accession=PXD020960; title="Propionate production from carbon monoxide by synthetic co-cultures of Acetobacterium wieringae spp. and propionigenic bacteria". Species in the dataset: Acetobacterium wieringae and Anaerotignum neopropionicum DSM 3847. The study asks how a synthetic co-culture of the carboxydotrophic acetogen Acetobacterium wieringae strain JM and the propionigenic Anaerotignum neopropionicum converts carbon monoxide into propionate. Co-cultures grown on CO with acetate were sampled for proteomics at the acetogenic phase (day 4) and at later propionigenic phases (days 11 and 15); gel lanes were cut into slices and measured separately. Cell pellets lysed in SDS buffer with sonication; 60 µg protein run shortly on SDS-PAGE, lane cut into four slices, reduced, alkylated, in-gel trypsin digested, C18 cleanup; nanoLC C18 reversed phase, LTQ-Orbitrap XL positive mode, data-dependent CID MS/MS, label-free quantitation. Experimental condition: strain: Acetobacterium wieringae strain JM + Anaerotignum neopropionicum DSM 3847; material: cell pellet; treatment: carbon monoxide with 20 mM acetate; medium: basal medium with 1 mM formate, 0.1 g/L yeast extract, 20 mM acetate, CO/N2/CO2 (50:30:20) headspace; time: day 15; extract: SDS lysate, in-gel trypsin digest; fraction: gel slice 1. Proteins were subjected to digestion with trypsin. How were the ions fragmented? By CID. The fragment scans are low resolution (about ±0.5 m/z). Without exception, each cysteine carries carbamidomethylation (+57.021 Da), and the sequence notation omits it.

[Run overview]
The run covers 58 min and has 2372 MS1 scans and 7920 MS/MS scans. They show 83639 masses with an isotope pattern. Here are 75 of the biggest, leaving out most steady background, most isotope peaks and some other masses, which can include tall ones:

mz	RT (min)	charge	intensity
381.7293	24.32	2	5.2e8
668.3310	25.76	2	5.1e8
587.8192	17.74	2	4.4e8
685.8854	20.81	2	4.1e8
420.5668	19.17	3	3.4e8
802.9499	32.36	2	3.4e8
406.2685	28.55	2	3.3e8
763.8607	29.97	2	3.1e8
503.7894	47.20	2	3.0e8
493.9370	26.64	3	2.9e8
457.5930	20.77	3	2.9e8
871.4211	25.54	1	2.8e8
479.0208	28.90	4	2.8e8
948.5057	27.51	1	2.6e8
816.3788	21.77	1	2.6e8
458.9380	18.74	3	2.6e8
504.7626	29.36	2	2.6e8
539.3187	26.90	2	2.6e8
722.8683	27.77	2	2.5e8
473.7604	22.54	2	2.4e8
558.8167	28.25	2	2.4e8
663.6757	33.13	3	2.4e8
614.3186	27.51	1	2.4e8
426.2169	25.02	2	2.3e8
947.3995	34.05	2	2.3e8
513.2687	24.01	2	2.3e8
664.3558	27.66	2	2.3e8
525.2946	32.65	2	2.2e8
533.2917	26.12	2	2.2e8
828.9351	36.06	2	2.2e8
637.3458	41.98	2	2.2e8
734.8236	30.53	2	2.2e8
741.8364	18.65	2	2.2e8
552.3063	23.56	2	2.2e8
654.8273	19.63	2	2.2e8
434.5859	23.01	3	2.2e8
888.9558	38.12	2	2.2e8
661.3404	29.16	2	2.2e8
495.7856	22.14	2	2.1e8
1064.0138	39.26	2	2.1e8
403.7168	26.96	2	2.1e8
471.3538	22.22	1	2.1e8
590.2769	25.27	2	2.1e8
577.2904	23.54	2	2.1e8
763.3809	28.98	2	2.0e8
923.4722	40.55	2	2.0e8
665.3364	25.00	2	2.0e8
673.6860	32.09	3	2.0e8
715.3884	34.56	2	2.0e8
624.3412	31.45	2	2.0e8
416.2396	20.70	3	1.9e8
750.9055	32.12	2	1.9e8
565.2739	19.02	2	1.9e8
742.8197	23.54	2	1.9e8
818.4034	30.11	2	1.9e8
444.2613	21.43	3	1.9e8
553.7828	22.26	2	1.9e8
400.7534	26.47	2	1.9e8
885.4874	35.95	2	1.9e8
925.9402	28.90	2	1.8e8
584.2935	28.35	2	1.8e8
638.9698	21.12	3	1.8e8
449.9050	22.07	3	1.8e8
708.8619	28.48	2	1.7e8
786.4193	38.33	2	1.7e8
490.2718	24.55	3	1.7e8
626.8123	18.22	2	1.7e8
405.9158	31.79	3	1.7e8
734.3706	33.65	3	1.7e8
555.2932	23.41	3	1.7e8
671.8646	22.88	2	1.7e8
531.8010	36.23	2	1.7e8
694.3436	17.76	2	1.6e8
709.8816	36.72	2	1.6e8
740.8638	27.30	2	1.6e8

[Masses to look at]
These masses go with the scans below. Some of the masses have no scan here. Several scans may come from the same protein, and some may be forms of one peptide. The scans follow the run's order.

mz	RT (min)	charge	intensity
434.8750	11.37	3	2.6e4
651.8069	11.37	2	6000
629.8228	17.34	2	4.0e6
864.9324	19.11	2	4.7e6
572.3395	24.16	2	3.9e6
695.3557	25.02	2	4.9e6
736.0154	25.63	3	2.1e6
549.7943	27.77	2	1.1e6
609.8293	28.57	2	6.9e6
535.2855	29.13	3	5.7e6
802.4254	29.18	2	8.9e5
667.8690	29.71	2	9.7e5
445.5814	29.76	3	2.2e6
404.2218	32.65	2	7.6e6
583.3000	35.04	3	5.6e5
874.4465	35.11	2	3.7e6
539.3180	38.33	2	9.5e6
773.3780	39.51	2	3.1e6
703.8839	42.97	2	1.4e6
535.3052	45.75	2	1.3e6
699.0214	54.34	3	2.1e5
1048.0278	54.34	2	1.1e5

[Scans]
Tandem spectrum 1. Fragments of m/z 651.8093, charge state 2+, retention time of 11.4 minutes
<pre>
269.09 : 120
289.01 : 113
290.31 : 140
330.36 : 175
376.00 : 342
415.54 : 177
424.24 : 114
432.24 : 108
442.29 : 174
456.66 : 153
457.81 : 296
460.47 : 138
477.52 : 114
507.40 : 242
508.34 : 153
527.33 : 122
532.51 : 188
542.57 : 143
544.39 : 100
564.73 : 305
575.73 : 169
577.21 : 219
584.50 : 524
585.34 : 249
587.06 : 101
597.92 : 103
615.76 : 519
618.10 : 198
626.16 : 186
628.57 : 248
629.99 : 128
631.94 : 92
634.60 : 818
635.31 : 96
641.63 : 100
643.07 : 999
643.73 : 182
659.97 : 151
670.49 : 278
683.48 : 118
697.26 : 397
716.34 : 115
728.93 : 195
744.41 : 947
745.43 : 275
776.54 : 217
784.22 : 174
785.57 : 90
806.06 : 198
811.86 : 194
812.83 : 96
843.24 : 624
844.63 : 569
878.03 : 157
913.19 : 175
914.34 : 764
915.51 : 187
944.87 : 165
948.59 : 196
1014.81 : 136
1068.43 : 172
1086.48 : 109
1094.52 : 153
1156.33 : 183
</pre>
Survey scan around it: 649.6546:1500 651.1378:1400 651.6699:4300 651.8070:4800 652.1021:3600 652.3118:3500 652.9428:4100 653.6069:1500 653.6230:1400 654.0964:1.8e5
Call: SSDVAVCGHTAAK
Assignment confidence: 99%
Source protein: Propanediol dehydratase medium subunit (pduD, A0A1F2PFP7, Acetobacterium wieringae)
Marked peaks: 290.31: b(3)+, 432.24: a(5)+, 442.29: b(5)-H2O+, 507.40: y(10)++, 527.33: y(5)+, 564.73: y(11)++, 584.50: y(6)+, 585.34: y(6)+ iso1, 643.07: p-H2O++, 744.41: y(7)+, 745.43: y(7)+ iso1, 776.54: b(8)+, 843.24: y(8)+, 914.34: y(9)+, 915.51: y(9)+ iso1

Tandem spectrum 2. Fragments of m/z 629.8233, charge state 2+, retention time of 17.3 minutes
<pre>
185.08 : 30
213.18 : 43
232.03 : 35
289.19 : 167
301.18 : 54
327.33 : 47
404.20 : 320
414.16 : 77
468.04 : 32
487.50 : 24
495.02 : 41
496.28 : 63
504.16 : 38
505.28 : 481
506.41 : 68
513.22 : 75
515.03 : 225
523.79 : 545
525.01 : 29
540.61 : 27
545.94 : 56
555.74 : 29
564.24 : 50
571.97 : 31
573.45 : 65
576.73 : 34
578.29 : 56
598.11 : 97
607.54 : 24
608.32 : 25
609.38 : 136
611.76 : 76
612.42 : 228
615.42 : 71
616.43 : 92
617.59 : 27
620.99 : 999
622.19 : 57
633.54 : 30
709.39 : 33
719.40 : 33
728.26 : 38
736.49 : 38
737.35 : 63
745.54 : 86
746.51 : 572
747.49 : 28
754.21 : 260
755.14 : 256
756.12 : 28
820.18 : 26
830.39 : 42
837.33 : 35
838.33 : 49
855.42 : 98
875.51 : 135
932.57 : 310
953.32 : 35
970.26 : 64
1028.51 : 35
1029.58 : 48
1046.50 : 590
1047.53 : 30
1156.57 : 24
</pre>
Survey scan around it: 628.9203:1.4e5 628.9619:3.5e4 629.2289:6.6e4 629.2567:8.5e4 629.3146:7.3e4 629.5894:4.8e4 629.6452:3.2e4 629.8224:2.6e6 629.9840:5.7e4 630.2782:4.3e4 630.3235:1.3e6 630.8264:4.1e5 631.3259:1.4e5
Call: LVNGELQTN[+0.9840]GGR
Assignment confidence: 99%
Source protein: Phosphoribosylamine--glycine ligase (purD, A0ABY6HIW1, Acetobacterium wieringae)
Marked peaks: 185.08: a(2)+, 213.18: b(2)+, 232.03: y(2)+, 289.19: y(3)+, 327.33: b(3)+, 404.20: y(4)+, 496.28: b(5)-NH3+, 505.28: y(5)+, 506.41: y(5)+ iso1, 513.22: b(5)+, 515.03: y(10)-H2O++, 523.79: y(10)++, 573.45: y(11)++, 608.32: b(6)-H2O+, 609.38: b(6)-NH3+, 615.42: y(6)-H2O+, 616.43: y(6)-NH3+, 617.59: y(6)-NH3+ iso1, 620.99: p-H2O++, 736.49: b(7)-H2O+, 737.35: b(7)-NH3+, 746.51: y(7)+, 747.49: y(7)+ iso1, 754.21: b(7)+, 837.33: b(8)-H2O+, 855.42: b(8)+, 875.51: y(8)+, 932.57: y(9)+, 1028.51: y(10)-H2O+, 1046.50: y(10)+, 1047.53: y(10)+ iso1

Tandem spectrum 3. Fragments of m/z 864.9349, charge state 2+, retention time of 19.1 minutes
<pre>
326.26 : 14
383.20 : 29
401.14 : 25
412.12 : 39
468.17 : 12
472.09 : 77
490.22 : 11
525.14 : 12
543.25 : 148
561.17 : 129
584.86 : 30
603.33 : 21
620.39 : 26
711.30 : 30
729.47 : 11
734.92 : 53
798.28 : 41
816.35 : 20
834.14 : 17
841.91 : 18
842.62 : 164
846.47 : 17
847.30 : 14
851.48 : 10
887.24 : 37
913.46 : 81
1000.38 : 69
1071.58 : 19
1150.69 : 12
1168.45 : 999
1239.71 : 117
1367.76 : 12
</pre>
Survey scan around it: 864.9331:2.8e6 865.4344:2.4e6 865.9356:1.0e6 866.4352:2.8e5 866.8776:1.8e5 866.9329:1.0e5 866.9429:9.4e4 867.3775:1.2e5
Call: EMTGAAPASAPAASAAGAVK
Assignment confidence: 90%
Source protein: Propanediol dehydratase medium subunit (pduD, A0A1F2PFP7, Acetobacterium wieringae)
Marked peaks: 401.14: b(4)-H2O+, 472.09: b(5)-H2O+, 490.22: b(5)+, 543.25: b(6)-H2O+, 561.17: b(6)+, 584.86: y(14)++, 603.33: y(7)+, 620.39: y(15)++, 711.30: b(8)-H2O+, 734.92: y(18)++, 798.28: b(9)-H2O+, 816.35: b(9)+, 842.62: y(10)+, 887.24: b(10)+, 913.46: y(11)+, 1000.38: y(12)+, 1168.45: y(14)+, 1239.71: y(15)+

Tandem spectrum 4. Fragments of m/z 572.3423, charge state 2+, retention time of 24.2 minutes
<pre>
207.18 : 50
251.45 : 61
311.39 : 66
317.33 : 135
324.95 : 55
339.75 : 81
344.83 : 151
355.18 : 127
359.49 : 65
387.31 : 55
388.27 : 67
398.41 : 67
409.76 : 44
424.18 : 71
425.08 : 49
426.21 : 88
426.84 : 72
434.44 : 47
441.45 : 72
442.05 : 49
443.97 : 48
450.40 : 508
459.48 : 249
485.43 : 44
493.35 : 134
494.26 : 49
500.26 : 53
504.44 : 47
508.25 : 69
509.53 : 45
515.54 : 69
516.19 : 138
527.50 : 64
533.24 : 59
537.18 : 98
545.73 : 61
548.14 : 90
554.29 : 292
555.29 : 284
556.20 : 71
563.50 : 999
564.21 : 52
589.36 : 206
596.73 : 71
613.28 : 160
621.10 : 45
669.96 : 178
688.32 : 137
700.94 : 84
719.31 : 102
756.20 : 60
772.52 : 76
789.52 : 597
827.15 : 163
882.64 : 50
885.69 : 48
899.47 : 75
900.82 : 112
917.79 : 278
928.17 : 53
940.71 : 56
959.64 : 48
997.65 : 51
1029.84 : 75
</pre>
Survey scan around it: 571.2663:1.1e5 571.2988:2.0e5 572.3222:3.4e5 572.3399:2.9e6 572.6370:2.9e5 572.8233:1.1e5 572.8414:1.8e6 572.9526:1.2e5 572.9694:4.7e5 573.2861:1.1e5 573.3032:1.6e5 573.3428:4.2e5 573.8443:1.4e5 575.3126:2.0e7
Call: LLQTVNSALGK
Assignment confidence: 99%
Source protein: Stage 0 sporulation protein A homolog (cheY_3, A0A1F2PGZ2, Acetobacterium wieringae)
Marked peaks: 317.33: y(3)+, 344.83: y(7)++, 355.18: b(3)+, 388.27: y(4)+, 450.40: y(9)-H2O++, 459.48: y(9)++, 516.19: y(10)++, 537.18: b(5)-H2O+, 563.50: p-H2O++, 589.36: y(6)+, 688.32: y(7)+, 789.52: y(8)+, 899.47: y(9)-H2O+, 940.71: b(9)+, 997.65: b(10)+

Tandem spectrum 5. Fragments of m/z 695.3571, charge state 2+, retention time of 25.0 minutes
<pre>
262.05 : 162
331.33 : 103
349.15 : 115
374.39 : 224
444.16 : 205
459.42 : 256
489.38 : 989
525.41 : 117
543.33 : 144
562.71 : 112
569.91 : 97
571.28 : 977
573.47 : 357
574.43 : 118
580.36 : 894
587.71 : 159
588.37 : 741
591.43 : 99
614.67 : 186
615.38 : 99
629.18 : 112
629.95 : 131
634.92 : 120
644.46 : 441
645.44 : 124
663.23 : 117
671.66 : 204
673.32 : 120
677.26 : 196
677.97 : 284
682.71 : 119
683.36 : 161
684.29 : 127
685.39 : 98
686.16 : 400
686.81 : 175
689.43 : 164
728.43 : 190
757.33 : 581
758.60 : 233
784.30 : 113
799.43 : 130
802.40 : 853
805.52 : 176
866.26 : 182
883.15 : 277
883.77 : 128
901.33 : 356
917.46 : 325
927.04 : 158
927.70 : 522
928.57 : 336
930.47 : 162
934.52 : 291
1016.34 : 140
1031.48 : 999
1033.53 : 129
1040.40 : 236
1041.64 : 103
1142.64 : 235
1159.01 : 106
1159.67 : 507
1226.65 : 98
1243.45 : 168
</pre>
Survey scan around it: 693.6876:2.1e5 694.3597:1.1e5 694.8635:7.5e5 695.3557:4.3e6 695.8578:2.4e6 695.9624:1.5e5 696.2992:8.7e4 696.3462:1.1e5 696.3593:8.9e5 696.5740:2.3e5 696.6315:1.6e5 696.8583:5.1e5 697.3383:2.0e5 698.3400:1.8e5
Call: MVQNDLTVDNIK
Assignment confidence: 99%
Source protein: Pyruvate carboxylase (FXB42_08135, A0A5D0WNG0, Acetobacterium wieringae)
Marked peaks: 331.33: a(3)+, 374.39: y(3)+, 459.42: y(8)++, 489.38: y(4)+, 580.36: y(10)++, 588.37: y(5)+ or b(5)+, 629.95: y(11)++, 683.36: b(6)-H2O+, 686.16: p-H2O++, 689.43: y(6)+, 784.30: b(7)-H2O+, 802.40: y(7)+ or b(7)+, 901.33: b(8)+, 917.46: y(8)+, 1016.34: b(9)+, 1031.48: y(9)+, 1142.64: y(10)-NH3+, 1159.67: y(10)+, 1226.65: b(11)-NH3+, 1243.45: b(11)+

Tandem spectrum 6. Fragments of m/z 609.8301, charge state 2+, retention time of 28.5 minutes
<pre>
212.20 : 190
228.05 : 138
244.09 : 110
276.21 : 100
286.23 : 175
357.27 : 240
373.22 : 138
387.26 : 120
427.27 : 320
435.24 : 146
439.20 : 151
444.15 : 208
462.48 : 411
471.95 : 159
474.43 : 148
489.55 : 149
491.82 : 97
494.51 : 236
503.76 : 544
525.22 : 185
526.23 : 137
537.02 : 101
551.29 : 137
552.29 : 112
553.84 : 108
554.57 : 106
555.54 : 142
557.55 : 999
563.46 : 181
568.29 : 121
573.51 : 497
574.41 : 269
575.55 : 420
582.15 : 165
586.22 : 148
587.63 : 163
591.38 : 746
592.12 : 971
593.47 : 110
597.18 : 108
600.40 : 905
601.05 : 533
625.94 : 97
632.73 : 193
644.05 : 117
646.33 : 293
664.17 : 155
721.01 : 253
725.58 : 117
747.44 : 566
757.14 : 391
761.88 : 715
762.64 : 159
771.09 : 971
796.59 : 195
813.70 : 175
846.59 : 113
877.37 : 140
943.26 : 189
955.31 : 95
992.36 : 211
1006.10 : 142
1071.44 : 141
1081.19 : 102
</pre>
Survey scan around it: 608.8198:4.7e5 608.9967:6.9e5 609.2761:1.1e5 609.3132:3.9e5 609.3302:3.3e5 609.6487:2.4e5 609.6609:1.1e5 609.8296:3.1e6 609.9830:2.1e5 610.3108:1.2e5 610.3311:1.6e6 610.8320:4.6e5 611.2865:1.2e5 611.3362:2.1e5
Call: VLCVTALGETR
Assignment confidence: 99%
Source protein: Phosphoribosylamine--glycine ligase (purD, A0ABY6HIW1, Acetobacterium wieringae)
Marked peaks: 276.21: y(2)+, 373.22: b(3)+, 387.26: y(3)-H2O+, 462.48: y(4)+, 503.76: y(9)++, 573.51: b(5)+, 575.55: y(5)+, 600.40: p-H2O++, 646.33: y(6)+, 747.44: y(7)+, 846.59: y(8)+

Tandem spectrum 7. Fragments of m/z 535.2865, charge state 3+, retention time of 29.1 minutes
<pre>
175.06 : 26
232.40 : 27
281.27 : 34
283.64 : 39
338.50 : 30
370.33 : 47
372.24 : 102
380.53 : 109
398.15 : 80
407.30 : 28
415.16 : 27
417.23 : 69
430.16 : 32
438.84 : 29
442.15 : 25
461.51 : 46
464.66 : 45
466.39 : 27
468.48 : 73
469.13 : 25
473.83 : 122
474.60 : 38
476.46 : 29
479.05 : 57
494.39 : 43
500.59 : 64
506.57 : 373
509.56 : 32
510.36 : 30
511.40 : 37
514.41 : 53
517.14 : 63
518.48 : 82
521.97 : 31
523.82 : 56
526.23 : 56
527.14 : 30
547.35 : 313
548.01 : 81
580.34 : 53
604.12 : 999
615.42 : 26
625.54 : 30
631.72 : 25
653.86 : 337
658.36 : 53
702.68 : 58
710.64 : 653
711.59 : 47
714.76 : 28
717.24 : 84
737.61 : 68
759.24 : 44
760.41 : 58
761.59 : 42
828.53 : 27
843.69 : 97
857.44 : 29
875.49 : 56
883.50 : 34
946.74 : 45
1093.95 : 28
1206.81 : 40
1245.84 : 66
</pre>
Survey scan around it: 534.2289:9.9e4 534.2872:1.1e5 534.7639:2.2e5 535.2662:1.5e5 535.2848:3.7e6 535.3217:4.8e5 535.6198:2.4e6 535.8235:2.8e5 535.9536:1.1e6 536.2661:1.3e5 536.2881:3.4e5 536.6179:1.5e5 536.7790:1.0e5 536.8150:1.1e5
Call: SPNVLFADETLNKR
Assignment confidence: 99%
Source protein: Phosphoribosylamine--glycine ligase (purD, A0ABY6HIW1, Acetobacterium wieringae)
Marked peaks: 175.06: y(1)+, 380.53: y(6)++, 398.15: b(4)+, 417.23: y(3)+, 473.83: y(8)++, 506.57: y(13)+++, 511.40: b(5)+, 547.35: y(9)++, 604.12: y(10)++, 658.36: b(6)+, 710.64: y(12)++, 760.41: y(6)+, 875.49: y(7)+, 1206.81: y(10)+

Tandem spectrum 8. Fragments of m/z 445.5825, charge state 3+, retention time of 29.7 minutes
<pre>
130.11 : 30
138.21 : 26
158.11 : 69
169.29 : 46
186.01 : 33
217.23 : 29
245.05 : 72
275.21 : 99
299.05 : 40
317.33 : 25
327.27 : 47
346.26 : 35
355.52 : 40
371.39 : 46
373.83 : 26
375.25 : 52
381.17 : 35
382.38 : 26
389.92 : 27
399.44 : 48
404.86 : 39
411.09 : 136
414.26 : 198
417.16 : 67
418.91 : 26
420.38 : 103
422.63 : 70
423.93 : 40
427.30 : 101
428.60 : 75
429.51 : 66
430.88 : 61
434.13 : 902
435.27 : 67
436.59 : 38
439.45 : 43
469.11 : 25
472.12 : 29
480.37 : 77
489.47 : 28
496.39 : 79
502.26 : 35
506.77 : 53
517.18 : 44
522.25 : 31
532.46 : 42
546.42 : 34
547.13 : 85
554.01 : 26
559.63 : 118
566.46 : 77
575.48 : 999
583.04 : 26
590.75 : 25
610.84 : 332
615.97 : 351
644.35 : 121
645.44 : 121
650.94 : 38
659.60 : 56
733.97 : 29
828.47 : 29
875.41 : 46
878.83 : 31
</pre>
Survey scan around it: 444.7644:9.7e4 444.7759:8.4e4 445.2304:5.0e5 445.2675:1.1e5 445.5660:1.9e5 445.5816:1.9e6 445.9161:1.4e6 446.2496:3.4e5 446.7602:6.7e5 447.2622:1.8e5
Call: NAGTIEFLVDKK
Assignment confidence: 99%
Source protein: Pyruvate carboxylase (FXB42_08135, A0A5D0WNG0, Acetobacterium wieringae)
Marked peaks: 158.11: a(2)+, 186.01: b(2)+, 275.21: y(2)+, 375.25: y(6)++, 496.39: y(8)++, 547.13: y(9)++, 575.48: y(10)++, 610.84: y(11)++

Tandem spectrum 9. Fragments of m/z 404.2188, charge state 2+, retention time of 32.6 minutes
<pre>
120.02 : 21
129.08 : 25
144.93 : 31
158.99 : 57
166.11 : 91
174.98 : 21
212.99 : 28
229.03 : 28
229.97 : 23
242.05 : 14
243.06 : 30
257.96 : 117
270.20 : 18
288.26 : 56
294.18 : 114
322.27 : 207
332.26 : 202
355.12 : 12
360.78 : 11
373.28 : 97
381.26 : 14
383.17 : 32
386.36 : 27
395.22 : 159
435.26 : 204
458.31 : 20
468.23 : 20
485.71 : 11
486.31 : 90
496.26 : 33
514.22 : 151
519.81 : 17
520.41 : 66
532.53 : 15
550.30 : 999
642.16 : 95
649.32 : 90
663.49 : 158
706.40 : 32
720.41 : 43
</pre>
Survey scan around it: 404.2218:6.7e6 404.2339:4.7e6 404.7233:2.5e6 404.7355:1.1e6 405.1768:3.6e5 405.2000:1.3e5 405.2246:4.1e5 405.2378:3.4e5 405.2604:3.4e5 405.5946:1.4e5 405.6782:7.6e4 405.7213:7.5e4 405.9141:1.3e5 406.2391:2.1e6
Call: SGIDIFR
Assignment confidence: 90%
Source protein: Pyruvate carboxylase (FXB42_08135, A0A5D0WNG0, Acetobacterium wieringae)
Marked peaks: 120.02: immonium F, 144.93: b(2)+, 174.98: y(1)+, 257.96: b(3)+, 322.27: y(2)+, 332.26: y(5)++, 373.28: b(4)+, 395.22: p-H2O++, 435.26: y(3)+, 468.23: b(5)-H2O+, 486.31: b(5)+, 550.30: y(4)+, 663.49: y(5)+, 720.41: y(6)+

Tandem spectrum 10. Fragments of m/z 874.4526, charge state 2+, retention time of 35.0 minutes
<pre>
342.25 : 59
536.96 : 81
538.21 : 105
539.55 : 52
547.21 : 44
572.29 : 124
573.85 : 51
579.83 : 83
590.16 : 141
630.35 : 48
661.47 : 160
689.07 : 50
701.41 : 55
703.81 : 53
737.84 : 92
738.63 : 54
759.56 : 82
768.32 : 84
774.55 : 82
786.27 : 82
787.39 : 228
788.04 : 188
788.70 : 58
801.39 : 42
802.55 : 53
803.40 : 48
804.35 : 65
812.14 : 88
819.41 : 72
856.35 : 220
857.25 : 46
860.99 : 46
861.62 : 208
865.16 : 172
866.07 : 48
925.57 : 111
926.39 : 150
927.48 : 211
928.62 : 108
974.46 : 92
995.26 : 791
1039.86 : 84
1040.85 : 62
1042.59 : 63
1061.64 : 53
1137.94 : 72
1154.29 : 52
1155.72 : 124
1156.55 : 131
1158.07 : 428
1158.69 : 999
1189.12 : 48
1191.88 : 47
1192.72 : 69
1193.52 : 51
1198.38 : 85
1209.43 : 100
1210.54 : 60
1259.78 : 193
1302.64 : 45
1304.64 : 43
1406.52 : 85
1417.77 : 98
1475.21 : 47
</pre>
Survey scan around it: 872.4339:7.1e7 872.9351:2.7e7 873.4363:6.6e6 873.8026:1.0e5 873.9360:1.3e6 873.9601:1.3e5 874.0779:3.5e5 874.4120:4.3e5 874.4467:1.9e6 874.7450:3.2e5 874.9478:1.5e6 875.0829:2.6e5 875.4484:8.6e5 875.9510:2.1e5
Call: IVEFTPSLSINDEQR
Assignment confidence: 99%
Source protein: Pyruvate carboxylase (FXB42_08135, A0A5D0WNG0, Acetobacterium wieringae)
Marked peaks: 342.25: b(3)+, 547.21: y(4)+, 572.29: b(5)-H2O+, 579.83: y(10)++, 590.16: b(5)+, 630.35: y(11)++, 661.47: y(5)+, 703.81: y(12)++, 759.56: y(13)-H2O++, 768.32: y(13)++, 774.55: y(6)+ or b(7)+, 861.62: y(7)+, 974.46: y(8)+ or b(9)+, 1061.64: y(9)+, 1158.69: y(10)+, 1259.78: y(11)+, 1406.52: y(12)+, 1417.77: a(13)+

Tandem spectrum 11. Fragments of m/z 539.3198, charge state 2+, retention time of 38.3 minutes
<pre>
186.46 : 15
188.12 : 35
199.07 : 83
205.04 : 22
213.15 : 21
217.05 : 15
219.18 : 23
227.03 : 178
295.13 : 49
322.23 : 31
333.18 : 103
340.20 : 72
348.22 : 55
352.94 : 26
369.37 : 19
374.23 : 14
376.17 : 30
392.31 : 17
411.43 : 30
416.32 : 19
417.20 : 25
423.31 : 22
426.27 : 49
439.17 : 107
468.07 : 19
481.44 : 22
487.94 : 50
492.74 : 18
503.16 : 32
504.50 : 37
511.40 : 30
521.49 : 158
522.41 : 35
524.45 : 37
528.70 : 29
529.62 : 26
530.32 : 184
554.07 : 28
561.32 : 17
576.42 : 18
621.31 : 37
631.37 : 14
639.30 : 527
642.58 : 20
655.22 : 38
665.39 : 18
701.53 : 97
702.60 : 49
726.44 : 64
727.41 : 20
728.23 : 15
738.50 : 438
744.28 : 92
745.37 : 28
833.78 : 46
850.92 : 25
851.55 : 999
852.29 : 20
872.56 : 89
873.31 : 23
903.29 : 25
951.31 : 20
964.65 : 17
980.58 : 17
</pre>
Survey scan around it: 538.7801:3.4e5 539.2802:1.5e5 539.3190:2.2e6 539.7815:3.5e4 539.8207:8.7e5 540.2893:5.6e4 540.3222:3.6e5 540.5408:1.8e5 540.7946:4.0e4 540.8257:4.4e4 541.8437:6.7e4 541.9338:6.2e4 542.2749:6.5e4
Call: LLLVDTTFR
Assignment confidence: 99%
Source protein: Pyruvate carboxylase (FXB42_08135, A0A5D0WNG0, Acetobacterium wieringae)
Marked peaks: 199.07: a(2)+, 227.03: b(2)+, 340.20: b(3)+, 423.31: y(3)+, 426.27: y(7)++, 439.17: b(4)+, 530.32: p-H2O++, 621.31: y(5)-H2O+, 639.30: y(5)+, 738.50: y(6)+, 851.55: y(7)+

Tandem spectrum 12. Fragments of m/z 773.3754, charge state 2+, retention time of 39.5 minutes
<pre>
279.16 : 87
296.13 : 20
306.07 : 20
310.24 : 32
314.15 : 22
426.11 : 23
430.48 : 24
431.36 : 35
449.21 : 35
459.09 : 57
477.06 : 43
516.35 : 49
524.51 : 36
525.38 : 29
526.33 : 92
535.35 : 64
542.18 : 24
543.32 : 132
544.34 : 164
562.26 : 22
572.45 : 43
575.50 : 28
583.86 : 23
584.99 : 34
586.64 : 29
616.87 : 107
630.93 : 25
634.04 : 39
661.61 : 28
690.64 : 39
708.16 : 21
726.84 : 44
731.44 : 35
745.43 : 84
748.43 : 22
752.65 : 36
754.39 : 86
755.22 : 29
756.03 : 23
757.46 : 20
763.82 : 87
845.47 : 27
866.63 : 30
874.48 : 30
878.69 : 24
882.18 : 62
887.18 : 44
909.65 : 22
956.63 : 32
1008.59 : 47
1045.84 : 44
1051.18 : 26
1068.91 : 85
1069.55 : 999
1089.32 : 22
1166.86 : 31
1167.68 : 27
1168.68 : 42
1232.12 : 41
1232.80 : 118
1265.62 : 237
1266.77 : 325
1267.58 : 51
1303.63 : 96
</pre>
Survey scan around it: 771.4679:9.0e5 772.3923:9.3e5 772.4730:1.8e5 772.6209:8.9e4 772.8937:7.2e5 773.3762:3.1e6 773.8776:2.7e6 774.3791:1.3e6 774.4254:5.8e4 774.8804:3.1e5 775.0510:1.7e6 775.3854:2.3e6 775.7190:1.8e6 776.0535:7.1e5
Call: ELAYPDSVVDFYK
Assignment confidence: 99%
Source protein: Pyruvate carboxylase (FXB42_08135, A0A5D0WNG0, Acetobacterium wieringae)
Marked peaks: 296.13: b(3)-H2O+, 310.24: y(2)+, 314.15: b(3)+, 449.21: a(4)+, 526.33: y(9)-H2O++, 535.35: y(9)++, 572.45: y(4)+, 616.87: y(10)++, 956.63: b(9)-H2O+, 1069.55: y(9)+, 1232.80: y(10)+, 1303.63: y(11)+

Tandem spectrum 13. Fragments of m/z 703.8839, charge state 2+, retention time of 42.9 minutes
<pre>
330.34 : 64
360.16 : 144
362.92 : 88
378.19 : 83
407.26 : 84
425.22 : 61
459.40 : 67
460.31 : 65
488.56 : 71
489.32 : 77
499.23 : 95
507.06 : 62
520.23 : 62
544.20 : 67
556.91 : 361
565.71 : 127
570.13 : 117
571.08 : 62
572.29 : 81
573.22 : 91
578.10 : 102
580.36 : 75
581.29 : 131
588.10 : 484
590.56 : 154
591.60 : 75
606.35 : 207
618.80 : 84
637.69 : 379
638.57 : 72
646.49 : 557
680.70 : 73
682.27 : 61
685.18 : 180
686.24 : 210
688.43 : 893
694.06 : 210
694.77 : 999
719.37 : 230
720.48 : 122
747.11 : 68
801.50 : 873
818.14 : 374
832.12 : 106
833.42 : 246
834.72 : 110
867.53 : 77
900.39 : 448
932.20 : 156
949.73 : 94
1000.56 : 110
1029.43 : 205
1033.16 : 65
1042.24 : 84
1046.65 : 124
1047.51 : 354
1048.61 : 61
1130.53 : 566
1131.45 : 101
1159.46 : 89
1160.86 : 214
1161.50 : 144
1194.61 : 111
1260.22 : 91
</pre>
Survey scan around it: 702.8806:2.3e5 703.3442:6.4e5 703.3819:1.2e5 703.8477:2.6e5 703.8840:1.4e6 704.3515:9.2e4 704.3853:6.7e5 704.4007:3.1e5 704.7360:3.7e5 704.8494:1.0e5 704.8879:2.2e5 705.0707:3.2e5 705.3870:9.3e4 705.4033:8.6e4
Call: YLTEVIPALMEK
Assignment confidence: 99%
Source protein: Large ribosomal subunit protein uL5 (rplE, A0A1F2PKA6, Acetobacterium wieringae)
Marked peaks: 360.16: b(3)-H2O+, 378.19: b(3)+, 407.26: y(3)+, 489.32: b(4)-H2O+, 507.06: b(4)+, 520.23: y(4)+, 565.71: y(10)++, 573.22: y(5)-H2O+, 606.35: b(5)+, 688.43: y(6)+, 694.77: p-H2O++, 719.37: b(6)+, 720.48: b(6)+ iso1, 801.50: y(7)+, 900.39: y(8)+, 1000.56: b(9)+, 1029.43: y(9)+, 1130.53: y(10)+

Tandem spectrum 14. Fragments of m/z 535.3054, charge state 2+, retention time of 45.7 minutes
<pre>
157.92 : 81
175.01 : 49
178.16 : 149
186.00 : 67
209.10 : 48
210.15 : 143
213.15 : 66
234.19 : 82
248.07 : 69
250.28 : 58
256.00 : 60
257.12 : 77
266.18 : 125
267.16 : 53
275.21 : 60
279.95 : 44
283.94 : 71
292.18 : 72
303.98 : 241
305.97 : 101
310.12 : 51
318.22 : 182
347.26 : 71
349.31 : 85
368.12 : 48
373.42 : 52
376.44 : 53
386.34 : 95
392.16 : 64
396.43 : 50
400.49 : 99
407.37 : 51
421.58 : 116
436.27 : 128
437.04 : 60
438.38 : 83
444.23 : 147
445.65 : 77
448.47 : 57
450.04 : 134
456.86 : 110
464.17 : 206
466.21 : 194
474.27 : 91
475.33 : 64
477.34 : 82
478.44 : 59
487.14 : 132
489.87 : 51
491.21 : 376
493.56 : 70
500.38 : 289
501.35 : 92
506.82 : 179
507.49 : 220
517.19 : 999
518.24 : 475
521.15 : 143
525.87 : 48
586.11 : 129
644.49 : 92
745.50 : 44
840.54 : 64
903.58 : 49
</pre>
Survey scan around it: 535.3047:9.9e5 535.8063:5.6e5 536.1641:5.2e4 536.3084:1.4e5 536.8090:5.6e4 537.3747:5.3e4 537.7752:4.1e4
Call: unidentified

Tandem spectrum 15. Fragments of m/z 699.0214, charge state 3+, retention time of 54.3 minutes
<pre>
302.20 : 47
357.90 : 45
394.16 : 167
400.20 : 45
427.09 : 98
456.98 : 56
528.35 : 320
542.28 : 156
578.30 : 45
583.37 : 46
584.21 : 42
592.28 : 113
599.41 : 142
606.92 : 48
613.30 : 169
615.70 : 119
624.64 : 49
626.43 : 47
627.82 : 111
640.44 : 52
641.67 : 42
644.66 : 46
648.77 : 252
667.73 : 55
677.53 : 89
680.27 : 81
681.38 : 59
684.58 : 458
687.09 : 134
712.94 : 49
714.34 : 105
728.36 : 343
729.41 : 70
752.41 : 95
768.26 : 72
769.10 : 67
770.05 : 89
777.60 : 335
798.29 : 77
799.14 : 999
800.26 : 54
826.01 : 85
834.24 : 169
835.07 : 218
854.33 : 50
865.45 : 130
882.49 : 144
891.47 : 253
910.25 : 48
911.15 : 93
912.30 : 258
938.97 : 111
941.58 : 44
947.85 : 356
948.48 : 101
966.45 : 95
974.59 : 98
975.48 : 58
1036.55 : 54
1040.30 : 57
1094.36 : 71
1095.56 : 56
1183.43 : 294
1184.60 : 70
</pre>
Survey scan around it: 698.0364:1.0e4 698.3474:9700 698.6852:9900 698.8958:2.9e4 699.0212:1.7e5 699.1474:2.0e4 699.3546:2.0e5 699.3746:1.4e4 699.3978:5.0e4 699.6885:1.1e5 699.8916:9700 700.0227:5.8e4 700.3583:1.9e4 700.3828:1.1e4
Call: AEILDPIINGFIADGM[+15.9949]DFK
Assignment confidence: 99%
Source protein: Phosphoribosylamine--glycine ligase (purD, A0ABY6HIW1, Acetobacterium wieringae)
Marked peaks: 400.20: y(7)++, 427.09: b(4)+, 542.28: b(5)+, 583.37: b(11)-H2O++, 592.28: b(11)++, 613.30: y(5)+, 615.70: y(11)++, 648.77: b(12)++, 684.58: b(13)++, 728.36: y(6)+, 729.41: y(6)+ iso1, 752.41: b(7)+, 777.60: y(14)++, 799.14: y(7)+, 800.26: y(7)+ iso1, 826.01: y(15)-H2O++, 835.07: y(15)++ or b(16)-H2O++, 865.45: b(8)+, 882.49: y(16)-H2O++, 891.47: y(16)++, 912.30: y(8)+, 938.97: y(17)-H2O++, 947.85: y(17)++, 1036.55: b(10)+, 1183.43: b(11)+, 1184.60: b(11)+ iso1

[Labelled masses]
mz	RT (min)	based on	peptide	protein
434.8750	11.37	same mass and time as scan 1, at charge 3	SSDVAVCGHTAAK	pduD
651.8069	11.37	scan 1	SSDVAVCGHTAAK	pduD
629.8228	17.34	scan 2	LVNGELQTN[+0.9840]GGR	purD
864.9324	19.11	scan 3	EMTGAAPASAPAASAAGAVK	pduD
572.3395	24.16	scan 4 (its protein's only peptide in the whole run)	LLQTVNSALGK	Stage 0 sporulation protein A homolog (A0A1F2PGZ2) (rests on one peptide)
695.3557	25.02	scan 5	MVQNDLTVDNIK	Pyruvate carboxylase (A0A5D0WNG0)
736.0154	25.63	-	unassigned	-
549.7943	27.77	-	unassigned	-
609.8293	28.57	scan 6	VLCVTALGETR	purD
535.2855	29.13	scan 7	SPNVLFADETLNKR	purD
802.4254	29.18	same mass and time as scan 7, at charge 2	SPNVLFADETLNKR	purD
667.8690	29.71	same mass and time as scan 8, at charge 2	NAGTIEFLVDKK	Pyruvate carboxylase (A0A5D0WNG0)
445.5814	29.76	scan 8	NAGTIEFLVDKK	Pyruvate carboxylase (A0A5D0WNG0)
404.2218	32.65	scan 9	SGIDIFR	Pyruvate carboxylase (A0A5D0WNG0)
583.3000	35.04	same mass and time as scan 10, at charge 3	IVEFTPSLSINDEQR	Pyruvate carboxylase (A0A5D0WNG0)
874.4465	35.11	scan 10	IVEFTPSLSINDEQR	Pyruvate carboxylase (A0A5D0WNG0)
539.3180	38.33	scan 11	LLLVDTTFR	Pyruvate carboxylase (A0A5D0WNG0)
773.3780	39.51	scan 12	ELAYPDSVVDFYK	Pyruvate carboxylase (A0A5D0WNG0)
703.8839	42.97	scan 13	YLTEVIPALMEK	rplE
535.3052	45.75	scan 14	unassigned	-
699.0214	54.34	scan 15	AEILDPIINGFIADGM[+15.9949]DFK	purD
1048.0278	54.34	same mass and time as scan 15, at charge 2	AEILDPIINGFIADGM[+15.9949]DFK	purD

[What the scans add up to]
- Scans 1 and 3: 2 peptides of Propanediol dehydratase medium subunit (pduD, A0A1F2PFP7, Acetobacterium wieringae). These scans cover residues 18-37 and 100-112 of its 215 residues.
- Scans 2, 6, 7 and 15: 4 peptides of Phosphoribosylamine--glycine ligase (purD, A0ABY6HIW1, Acetobacterium wieringae). These scans cover residues 232-245, 248-266 and 367-389 of its 418 residues.
- Scans 5, 8, 9, 10, 11 and 12: 6 peptides of Pyruvate carboxylase (FXB42_08135, A0A5D0WNG0, Acetobacterium wieringae). These scans cover residues 253-267, 285-296, 540-548, 646-652, 895-906 and 911-923 of its 1154 residues.